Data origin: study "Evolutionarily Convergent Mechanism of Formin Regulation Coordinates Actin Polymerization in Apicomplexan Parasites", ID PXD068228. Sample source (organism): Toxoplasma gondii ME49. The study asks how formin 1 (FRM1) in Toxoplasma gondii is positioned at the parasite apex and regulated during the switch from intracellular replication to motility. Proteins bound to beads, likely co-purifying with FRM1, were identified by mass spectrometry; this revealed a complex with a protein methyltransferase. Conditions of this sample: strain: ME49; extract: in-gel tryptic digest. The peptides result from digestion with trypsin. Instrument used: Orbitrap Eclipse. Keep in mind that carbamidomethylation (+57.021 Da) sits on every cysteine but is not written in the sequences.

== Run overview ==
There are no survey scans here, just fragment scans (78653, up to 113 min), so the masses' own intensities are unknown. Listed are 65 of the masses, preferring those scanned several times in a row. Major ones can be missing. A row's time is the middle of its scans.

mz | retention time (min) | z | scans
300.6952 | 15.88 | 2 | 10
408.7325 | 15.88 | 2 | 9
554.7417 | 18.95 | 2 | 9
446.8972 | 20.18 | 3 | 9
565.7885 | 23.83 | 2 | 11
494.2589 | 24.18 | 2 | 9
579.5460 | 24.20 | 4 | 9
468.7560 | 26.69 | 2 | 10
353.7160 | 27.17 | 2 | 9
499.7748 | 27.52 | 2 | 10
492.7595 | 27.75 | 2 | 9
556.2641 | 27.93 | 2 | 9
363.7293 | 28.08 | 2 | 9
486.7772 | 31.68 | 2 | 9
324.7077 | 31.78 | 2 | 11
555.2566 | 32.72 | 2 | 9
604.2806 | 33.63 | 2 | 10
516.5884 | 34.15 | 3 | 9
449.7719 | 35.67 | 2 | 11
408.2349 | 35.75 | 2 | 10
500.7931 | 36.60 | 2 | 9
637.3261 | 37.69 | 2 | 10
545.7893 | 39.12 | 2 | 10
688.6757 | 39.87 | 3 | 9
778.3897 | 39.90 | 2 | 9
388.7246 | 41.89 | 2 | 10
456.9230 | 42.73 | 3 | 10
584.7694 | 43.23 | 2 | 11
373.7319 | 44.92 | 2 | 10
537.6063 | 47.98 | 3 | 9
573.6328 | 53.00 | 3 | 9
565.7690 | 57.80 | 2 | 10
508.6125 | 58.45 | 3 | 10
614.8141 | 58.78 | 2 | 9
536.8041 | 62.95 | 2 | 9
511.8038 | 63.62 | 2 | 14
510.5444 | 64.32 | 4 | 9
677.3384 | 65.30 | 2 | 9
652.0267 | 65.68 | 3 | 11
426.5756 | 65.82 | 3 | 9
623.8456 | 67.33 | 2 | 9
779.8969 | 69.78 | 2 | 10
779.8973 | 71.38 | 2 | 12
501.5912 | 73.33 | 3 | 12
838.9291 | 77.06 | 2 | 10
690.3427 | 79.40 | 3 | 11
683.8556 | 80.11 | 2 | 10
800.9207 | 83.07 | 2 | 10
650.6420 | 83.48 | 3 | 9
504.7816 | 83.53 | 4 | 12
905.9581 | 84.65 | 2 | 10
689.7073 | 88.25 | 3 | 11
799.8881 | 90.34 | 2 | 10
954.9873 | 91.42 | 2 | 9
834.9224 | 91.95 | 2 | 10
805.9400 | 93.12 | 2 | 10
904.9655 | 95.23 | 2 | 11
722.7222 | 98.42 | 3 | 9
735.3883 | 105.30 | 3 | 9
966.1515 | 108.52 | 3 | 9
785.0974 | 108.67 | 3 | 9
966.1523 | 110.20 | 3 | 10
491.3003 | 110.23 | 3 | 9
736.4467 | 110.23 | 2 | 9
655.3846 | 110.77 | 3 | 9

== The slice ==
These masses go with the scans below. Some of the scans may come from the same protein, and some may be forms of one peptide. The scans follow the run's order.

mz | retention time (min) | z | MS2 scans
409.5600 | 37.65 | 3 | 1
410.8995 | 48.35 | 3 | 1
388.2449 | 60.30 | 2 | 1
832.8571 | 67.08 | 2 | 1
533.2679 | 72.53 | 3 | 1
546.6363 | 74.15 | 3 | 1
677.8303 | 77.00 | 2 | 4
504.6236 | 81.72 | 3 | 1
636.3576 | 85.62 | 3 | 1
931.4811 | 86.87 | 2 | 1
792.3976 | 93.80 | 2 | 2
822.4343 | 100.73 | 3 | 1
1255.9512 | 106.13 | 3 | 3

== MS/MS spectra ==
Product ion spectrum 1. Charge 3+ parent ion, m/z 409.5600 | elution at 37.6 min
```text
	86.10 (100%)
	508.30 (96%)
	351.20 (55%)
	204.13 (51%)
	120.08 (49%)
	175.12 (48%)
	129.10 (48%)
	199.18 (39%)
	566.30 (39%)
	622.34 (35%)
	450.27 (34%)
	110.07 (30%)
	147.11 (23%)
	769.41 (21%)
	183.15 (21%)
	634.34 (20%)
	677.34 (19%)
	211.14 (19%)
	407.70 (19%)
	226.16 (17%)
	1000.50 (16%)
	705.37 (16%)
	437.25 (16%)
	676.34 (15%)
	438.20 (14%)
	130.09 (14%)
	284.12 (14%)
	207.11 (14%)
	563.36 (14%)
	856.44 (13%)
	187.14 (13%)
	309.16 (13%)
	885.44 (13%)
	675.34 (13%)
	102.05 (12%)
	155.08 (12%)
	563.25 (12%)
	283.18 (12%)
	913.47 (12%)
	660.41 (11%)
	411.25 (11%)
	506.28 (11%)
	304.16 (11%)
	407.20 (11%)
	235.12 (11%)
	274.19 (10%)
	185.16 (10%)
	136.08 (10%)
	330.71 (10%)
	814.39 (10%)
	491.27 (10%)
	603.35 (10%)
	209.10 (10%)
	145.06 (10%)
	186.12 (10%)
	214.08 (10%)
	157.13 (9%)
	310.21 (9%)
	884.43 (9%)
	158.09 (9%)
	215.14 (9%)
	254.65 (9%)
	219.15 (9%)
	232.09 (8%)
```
Peptide candidates:
- ILSGSFNPHVR [high, 99%]
Marked peaks:
ion	m/z
imm. L/I	86.10
imm. H	110.07
imm. F	120.08
y1-NH3	158.09
y1	175.12
a2	199.18
int. SGS-H2O	214.08
int. SGS	232.09
y4²⁺	254.65
y2	274.19
y3	411.25
y4-NH3	491.27
y4	508.30
y5	622.34
y6	769.41
y7	856.44
y8	913.47
y9	1000.50

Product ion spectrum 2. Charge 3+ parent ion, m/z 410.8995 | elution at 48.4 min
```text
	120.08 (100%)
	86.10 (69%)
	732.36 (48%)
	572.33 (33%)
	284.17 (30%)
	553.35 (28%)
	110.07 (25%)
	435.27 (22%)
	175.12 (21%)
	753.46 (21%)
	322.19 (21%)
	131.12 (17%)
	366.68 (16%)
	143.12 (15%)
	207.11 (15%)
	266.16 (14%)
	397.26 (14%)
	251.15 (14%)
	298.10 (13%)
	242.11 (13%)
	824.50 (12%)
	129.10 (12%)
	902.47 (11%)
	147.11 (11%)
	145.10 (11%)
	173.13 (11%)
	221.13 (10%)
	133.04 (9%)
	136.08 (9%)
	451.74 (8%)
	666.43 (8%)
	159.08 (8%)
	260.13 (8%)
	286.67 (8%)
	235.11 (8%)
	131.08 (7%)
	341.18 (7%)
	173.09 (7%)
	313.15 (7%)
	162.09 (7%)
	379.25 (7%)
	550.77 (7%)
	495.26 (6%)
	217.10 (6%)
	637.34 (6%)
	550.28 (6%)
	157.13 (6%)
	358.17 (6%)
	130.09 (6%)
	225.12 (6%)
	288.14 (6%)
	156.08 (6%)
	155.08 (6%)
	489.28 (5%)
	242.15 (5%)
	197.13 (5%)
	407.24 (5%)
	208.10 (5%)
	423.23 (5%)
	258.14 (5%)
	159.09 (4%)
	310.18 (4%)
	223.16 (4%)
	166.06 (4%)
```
Peptide candidates:
- FSATASLGVIHK [high, 99%]
Marked peaks:
ion	m/z
imm. L/I	86.10
imm. H	110.07
imm. F	120.08
y1-H2O	129.10
y1-NH3	130.09
int. SA-CO	131.08
int. AT-CO	145.10
y1	147.11
int. AT-H2O	155.08
int. SA	159.08
int. AT	173.09
a2	207.11
b2-H2O	217.10
int. IH-CO	223.16
b2	235.11
int. SAT-H2O	242.11
int. IH	251.15
int. SLG	258.14
int. SAT	260.13
y2-H2O	266.16
y2	284.17
b3-H2O	288.14
y3-H2O	379.25
y3	397.26
int. GVIH	407.24
y5	553.35
y6	666.43
y7	753.46
y8	824.50

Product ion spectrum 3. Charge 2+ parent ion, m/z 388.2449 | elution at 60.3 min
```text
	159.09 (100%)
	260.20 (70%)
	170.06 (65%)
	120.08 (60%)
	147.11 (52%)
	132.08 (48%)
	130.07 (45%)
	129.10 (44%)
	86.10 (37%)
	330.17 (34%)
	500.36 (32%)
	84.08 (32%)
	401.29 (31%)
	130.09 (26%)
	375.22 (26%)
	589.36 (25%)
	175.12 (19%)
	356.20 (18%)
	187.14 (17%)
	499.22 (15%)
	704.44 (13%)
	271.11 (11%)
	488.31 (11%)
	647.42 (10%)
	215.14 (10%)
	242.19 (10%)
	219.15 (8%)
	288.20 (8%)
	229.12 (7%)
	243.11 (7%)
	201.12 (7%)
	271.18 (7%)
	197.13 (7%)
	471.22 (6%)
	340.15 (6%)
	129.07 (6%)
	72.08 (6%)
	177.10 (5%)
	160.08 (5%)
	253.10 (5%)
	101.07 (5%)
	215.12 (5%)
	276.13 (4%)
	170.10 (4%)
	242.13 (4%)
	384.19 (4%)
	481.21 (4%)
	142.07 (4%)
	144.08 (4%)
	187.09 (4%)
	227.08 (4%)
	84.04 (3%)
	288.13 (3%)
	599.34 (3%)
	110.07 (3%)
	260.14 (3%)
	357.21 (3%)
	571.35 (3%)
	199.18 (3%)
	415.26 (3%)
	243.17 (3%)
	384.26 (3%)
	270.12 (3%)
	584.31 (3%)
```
Peptide candidates:
- AGFVLLR [high, 99%]
Marked peaks:
ion	m/z
imm. V	72.08
imm. L/I	86.10
a2	101.07
imm. F	120.08
b2	129.07
y1	175.12
y2-NH3	271.18
b3	276.13
y2	288.20
y3-NH3	384.26
y3	401.29
y4	500.36
y5	647.42
y6	704.44

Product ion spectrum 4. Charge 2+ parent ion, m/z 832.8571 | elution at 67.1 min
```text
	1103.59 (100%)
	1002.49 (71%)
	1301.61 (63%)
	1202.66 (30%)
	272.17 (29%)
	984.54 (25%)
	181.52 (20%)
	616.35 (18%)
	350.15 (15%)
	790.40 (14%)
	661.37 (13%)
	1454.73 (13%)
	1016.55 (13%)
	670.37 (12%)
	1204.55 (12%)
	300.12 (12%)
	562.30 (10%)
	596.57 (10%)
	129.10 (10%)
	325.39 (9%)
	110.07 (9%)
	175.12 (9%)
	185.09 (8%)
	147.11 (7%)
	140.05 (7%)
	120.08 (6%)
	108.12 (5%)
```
Peptide candidates:
- DTM(ox)PSDPDEFLEPR [high, 99%]
Marked peaks:
ion	m/z
imm. F	120.08
y1	175.12
y2	272.17
b3-CH4SO	300.12
y5	661.37
y6	790.40
y8	1002.49
y10	1204.55
y11	1301.61
Probable co-eluting peptide: LPDHVSGMVLPSVSAR/2 at m/z 832.94, with b5 562.30, y6 616.35, y11 1103.59, y12 1202.66

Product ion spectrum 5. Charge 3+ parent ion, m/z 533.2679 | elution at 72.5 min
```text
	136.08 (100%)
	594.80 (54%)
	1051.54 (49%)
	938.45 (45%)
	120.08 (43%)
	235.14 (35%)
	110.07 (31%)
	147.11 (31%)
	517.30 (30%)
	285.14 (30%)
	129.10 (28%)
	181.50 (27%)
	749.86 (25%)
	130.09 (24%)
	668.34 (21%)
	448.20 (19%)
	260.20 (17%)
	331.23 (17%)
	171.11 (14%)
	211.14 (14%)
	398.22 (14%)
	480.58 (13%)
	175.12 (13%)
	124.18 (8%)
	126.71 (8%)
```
Peptide candidates:
- VYFHLEEYGEALK [high, 99%]
Marked peaks:
ion	m/z
imm. H	110.07
imm. F	120.08
y1-H2O	129.10
y1-NH3	130.09
imm. Y	136.08
y1	147.11
a2	235.14
y2	260.20
int. FH	285.14
y3	331.23
int. FHL	398.22
int. YFH	448.20
y5	517.30
y10²⁺	594.80
y11²⁺	668.34
y12²⁺	749.86
y8	938.45
y9	1051.54

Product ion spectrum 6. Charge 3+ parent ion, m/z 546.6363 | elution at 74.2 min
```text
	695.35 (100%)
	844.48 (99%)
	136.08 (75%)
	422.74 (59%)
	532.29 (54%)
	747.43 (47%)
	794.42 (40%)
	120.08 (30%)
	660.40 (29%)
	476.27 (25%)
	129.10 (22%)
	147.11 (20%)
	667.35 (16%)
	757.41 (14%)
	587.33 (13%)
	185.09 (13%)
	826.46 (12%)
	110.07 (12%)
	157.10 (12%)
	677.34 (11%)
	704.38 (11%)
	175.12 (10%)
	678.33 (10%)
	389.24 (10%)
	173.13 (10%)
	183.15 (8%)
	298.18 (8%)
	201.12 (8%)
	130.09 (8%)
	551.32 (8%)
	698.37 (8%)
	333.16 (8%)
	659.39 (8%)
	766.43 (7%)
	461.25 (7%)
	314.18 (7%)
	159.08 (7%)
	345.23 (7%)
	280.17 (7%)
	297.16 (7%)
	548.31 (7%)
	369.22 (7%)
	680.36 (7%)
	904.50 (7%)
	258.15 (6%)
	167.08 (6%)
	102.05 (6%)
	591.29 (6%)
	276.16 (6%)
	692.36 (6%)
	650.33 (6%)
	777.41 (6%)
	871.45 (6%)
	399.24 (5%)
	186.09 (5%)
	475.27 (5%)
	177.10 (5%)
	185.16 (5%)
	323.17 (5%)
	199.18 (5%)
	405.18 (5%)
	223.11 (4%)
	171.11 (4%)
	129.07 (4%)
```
Peptide candidates:
- KGQFAYVPSLASLEK [high, 99%]
Marked peaks:
ion	m/z
imm. E	102.05
imm. F	120.08
y1-H2O	129.10
y1-NH3	130.09
imm. Y	136.08
y1	147.11
int. PS-CO	157.10
int. AS	159.08
int. PS-H2O	167.08
int. SL-CO	173.13
int. PS	185.09
int. GQ	186.09
int. SL	201.12
y2-H2O	258.15
y2	276.16
int. PSL-H2O	280.17
b3-NH3	297.16
int. PSL	298.18
b3	314.18
int. GQF	333.16
int. PSLA	369.22
y3	389.24
y8²⁺	422.74
b4	461.25
y4	476.27
b5	532.29
y6	660.40
a6	667.35
b6-H2O	677.34
b6-NH3	678.33
b6	695.35
y7	747.43
a7	766.43
b7-NH3	777.41
b7	794.42
y8-H2O	826.46
y8	844.48

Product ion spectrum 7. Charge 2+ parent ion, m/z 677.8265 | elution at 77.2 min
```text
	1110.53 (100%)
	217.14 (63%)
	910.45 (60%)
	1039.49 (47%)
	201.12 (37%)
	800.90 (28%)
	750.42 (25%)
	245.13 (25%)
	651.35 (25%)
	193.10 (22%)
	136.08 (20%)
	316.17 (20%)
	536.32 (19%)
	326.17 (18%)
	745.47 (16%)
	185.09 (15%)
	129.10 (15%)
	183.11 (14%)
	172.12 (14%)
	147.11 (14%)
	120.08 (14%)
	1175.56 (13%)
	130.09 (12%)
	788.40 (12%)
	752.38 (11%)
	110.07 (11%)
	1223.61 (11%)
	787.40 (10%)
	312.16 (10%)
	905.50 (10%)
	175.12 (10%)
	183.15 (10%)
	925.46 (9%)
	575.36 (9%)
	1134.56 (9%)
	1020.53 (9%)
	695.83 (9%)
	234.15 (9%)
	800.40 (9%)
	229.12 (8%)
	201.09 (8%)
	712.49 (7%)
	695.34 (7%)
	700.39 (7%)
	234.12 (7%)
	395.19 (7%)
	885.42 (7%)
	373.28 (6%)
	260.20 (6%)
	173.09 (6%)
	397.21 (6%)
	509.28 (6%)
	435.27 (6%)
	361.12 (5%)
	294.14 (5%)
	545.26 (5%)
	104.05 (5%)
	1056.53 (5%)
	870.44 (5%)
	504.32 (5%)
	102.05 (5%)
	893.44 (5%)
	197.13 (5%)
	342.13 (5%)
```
Peptide candidates:
- MLAECVDTFIR [high, 99%]
Marked peaks:
ion	m/z
imm. E	102.05
imm. M	104.05
imm. F	120.08
int. AE-CO	173.09
y1	175.12
int. AE	201.09
a2	217.14
b2	245.13
b3	316.17
int. AEC	361.12
y3	435.27
y4	536.32
y5	651.35
y6	750.42
y7	910.45
y8	1039.49
y9	1110.53
y10	1223.61
Probable co-eluting peptide: GYNDCGIAMLIK/2 at m/z 677.83, with y1 147.11, y2 260.20, y3 373.28, y4 504.32, y5 575.36, y7 745.47, y8 905.50, y9 1020.53, y10 1134.56

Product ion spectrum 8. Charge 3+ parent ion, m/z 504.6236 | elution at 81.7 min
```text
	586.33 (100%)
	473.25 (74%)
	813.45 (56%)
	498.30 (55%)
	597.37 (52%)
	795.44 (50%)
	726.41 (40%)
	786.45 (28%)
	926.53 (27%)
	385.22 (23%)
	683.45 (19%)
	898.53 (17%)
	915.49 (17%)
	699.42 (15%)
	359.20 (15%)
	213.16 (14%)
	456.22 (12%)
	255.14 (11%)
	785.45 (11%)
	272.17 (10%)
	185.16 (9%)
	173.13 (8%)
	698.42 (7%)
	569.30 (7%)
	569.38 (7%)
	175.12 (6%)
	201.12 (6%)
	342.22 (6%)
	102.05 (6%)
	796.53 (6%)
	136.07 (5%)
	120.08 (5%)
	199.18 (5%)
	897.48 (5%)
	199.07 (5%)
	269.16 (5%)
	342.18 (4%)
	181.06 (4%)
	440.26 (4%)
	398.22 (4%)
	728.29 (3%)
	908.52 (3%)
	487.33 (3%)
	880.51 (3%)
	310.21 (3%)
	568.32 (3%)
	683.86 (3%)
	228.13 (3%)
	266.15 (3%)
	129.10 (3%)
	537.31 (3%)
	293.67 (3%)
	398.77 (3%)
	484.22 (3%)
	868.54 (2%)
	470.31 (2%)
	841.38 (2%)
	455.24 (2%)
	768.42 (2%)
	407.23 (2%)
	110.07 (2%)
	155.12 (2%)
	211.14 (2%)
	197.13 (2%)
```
Peptide candidates:
- RLDLVESILNSPR [high, 99%]
Marked peaks:
ion	m/z
imm. E	102.05
int. SI-CO	173.13
y1	175.12
int. LV-CO	185.16
int. SI	201.12
int. LV	213.16
int. LN	228.13
y2-NH3	255.14
y2	272.17
y5²⁺	293.67
y3-NH3	342.18
y3	359.20
b3	385.22
b7-H2O²⁺	398.22
b7²⁺	407.23
y4-H2O	455.24
y4-NH3	456.22
a4	470.31
y4	473.25
b4	498.30
y5-H2O	568.32
y5-NH3	569.30
a5	569.38
y5	586.33
b5	597.37
a6	698.42
y6	699.42
b6	726.41
a7	785.45
y7	786.45
b7-H2O	795.44
b7	813.45
y8-H2O	897.48
a8	898.53
b8-H2O	908.52
y8	915.49
b8	926.53

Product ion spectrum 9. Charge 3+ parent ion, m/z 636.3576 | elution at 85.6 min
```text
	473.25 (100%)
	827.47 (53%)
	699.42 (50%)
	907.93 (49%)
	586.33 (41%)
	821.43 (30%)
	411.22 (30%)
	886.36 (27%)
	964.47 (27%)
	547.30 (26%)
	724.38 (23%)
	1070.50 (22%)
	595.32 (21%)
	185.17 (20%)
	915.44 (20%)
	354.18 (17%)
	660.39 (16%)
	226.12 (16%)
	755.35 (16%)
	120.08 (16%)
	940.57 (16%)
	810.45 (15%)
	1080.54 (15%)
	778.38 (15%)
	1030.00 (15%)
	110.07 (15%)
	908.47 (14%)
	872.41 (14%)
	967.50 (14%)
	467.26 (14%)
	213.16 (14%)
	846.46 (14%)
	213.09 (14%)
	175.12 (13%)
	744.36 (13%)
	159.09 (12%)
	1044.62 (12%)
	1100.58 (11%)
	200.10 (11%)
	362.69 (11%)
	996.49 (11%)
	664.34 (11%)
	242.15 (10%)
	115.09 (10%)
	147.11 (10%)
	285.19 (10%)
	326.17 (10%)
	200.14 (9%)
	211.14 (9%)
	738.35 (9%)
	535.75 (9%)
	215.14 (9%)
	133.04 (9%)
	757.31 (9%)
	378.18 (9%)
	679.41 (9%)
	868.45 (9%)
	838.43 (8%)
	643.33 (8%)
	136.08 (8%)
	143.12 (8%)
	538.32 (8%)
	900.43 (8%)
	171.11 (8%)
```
Peptide candidates:
- VLPQQLQCIQLLPNSR [high, 99%]
Marked peaks:
ion	m/z
imm. C(cam)	133.04
y1	175.12
a2	185.17
b2	213.16
int. PQQ	354.18
int. LPQQ	467.26
y4	473.25
y5	586.33
int. PQQLQ	595.32
b6	679.41
y6	699.42
int. PQQLQC	755.35
y7-NH3	810.45
y7	827.47
y8	940.57
b8	967.50
y9	1100.58

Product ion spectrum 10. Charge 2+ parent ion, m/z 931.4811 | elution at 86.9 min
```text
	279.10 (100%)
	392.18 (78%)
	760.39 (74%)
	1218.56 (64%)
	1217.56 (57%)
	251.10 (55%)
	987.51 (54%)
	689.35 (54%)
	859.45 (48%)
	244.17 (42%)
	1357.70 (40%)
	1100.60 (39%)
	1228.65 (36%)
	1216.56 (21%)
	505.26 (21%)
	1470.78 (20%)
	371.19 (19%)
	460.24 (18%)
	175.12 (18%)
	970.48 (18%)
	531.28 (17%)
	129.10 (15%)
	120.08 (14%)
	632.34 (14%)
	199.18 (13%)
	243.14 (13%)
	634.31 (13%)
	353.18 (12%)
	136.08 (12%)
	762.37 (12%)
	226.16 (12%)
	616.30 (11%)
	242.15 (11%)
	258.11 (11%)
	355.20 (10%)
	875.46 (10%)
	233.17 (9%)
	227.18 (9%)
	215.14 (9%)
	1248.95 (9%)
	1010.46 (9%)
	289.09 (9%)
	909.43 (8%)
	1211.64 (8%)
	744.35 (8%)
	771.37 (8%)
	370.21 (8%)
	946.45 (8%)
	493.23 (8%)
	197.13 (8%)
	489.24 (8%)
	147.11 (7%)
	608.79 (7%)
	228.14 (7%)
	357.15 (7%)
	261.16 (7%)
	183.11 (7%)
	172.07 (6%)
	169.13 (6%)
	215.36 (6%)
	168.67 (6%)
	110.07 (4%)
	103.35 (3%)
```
Peptide candidates:
- DYLLEQLQVAGTASEPK [high, 99%]
Marked peaks:
ion	m/z
y1-H2O	129.10
imm. Y	136.08
y1	147.11
int. LL-CO	199.18
int. LE-CO	215.14
y2-H2O	226.16
int. LL	227.18
int. QV	228.14
int. QL	242.15
int. LE	243.14
y2	244.17
a2	251.10
int. EQ	258.11
b2	279.10
int. LEQ-H2O	353.18
y3-H2O	355.20
int. QLQ	370.21
int. LEQ	371.19
b3	392.18
y4	460.24
b4	505.26
y5	531.28
b5-H2O	616.30
y6	632.34
b5	634.31
y7	689.35
b6-H2O	744.35
y8	760.39
b6	762.37
y9	859.45
b7	875.46
y10-NH3	970.48
y10	987.51
y11	1100.60
y12-NH3	1211.64
y12	1228.65
y13	1357.70
y14	1470.78

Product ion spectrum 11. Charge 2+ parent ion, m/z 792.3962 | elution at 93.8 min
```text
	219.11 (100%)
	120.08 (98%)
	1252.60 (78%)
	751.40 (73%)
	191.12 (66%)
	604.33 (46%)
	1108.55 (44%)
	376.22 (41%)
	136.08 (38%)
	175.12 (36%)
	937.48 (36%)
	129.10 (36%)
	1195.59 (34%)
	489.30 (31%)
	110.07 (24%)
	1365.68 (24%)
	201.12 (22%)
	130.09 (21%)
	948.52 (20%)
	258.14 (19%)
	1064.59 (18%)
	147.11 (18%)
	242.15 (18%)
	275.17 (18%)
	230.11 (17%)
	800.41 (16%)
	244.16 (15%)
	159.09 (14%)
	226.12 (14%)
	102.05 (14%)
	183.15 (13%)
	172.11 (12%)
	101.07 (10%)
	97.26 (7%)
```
Peptide candidates:
- FALGSGNWFDITQK [high, 99%]
Marked peaks:
ion	m/z
imm. Q	101.07
imm. F	120.08
y1-H2O	129.10
y1-NH3	130.09
y1	147.11
imm. W	159.09
a2	191.12
b2	219.11
int. TQ	230.11
int. ALG	242.15
y2-NH3	258.14
y2	275.17
y3	376.22
y4	489.30
y5	604.33
y6	751.40
y7	937.48
y9	1108.55
y10	1195.59
y11	1252.60
y12	1365.68

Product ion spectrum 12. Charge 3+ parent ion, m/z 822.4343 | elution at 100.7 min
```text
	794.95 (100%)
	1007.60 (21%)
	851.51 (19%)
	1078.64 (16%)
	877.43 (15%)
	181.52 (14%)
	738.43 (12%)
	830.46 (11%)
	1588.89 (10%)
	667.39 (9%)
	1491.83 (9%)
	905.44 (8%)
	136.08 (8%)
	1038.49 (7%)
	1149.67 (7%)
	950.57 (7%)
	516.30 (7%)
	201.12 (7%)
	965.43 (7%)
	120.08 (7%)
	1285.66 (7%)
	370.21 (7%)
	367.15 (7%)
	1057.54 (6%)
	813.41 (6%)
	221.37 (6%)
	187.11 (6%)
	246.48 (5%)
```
Peptide candidates:
- AGLGAAM(ox)AFAPPASSAAGVLALLHER [fairly high, 90%]
Marked peaks:
ion	m/z
imm. F	120.08
b5	370.21
y5	667.39
y6	738.43
y16²⁺	794.95
y17²⁺	830.46
y7	851.51
b10	877.43
y8	950.57
y9	1007.60
y10	1078.64
y11	1149.67
y15	1491.83
y16	1588.89

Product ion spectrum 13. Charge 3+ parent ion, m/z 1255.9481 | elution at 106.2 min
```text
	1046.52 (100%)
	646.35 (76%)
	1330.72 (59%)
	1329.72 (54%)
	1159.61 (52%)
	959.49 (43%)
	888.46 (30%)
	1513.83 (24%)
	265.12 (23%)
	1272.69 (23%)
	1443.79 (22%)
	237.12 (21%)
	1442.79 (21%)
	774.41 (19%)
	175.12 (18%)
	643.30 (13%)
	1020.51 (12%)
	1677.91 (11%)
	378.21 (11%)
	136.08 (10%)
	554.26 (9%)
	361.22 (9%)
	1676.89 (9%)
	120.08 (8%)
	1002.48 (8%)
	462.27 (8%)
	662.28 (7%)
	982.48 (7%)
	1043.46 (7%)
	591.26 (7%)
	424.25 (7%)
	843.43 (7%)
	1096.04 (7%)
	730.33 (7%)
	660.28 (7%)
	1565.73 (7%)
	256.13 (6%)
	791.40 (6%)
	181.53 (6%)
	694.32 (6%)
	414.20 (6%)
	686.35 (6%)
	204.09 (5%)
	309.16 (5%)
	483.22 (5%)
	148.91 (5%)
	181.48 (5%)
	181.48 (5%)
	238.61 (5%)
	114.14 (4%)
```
Peptide candidates:
- TYLPASASSAASSSPYSEGGAFYALGLISANQPSTSVR [fairly high, 90%]
Marked peaks:
ion	m/z
imm. F	120.08
imm. Y	136.08
y1	175.12
a2	237.12
int. PAS	256.13
b2	265.12
y3	361.22
b3	378.21
int. QPST	414.20
y4	462.27
y6	646.35
b7-H2O	686.35
y7	774.41
b8	791.40
y8	888.46
y9	959.49
b11-H2O	1002.48
b11	1020.51
y10	1046.52
y11	1159.61
y12	1272.69
y13	1329.72
y13 13C	1330.72
y14	1442.79
y14 13C	1443.79
y15	1513.83
y16	1676.89

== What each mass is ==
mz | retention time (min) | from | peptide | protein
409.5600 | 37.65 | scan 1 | ILSGSFNPHVR | Proteasome/cyclosome repeat-containing protein (S8F830)
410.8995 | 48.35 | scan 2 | FSATASLGVIHK | Proteasome/cyclosome repeat-containing protein (S8F830)
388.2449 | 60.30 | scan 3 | AGFVLLR | Proteasome/cyclosome repeat-containing protein (S8F830)
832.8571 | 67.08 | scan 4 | DTM(ox)PSDPDEFLEPR | Proteasome/cyclosome repeat-containing protein (S8F830)
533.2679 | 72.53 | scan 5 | VYFHLEEYGEALK | Proteasome/cyclosome repeat-containing protein (S8F830)
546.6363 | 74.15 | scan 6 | KGQFAYVPSLASLEK | Proteasome/cyclosome repeat-containing protein (S8F830)
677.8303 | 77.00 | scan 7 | MLAECVDTFIR | Proteasome/cyclosome repeat-containing protein (S8F830)
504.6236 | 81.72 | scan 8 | RLDLVESILNSPR | Proteasome/cyclosome repeat-containing protein (S8F830)
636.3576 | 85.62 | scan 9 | VLPQQLQCIQLLPNSR | Proteasome/cyclosome repeat-containing protein (S8F830)
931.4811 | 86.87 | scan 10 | DYLLEQLQVAGTASEPK | Proteasome/cyclosome repeat-containing protein (S8F830)
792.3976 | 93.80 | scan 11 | FALGSGNWFDITQK | Proteasome/cyclosome repeat-containing protein (S8F830)
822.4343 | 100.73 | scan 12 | AGLGAAM(ox)AFAPPASSAAGVLALLHER | Proteasome/cyclosome repeat-containing protein (S8F830)
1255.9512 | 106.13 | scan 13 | TYLPASASSAASSSPYSEGGAFYALGLISANQPSTSVR | Proteasome/cyclosome repeat-containing protein (S8F830)

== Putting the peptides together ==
- Scans 1, 2, 3, 4, 5, 6, 7, 8, 9, 10, 11, 12 and 13: 13 peptides of Proteasome/cyclosome repeat-containing protein (TGME49_263060, S8F830). These scans cover residues 16-41, 93-119, 126-136, 208-220, 500-511, 523-577, 744-754, 964-978, 1085-1100 and 1110-1130 of its 1156 residues.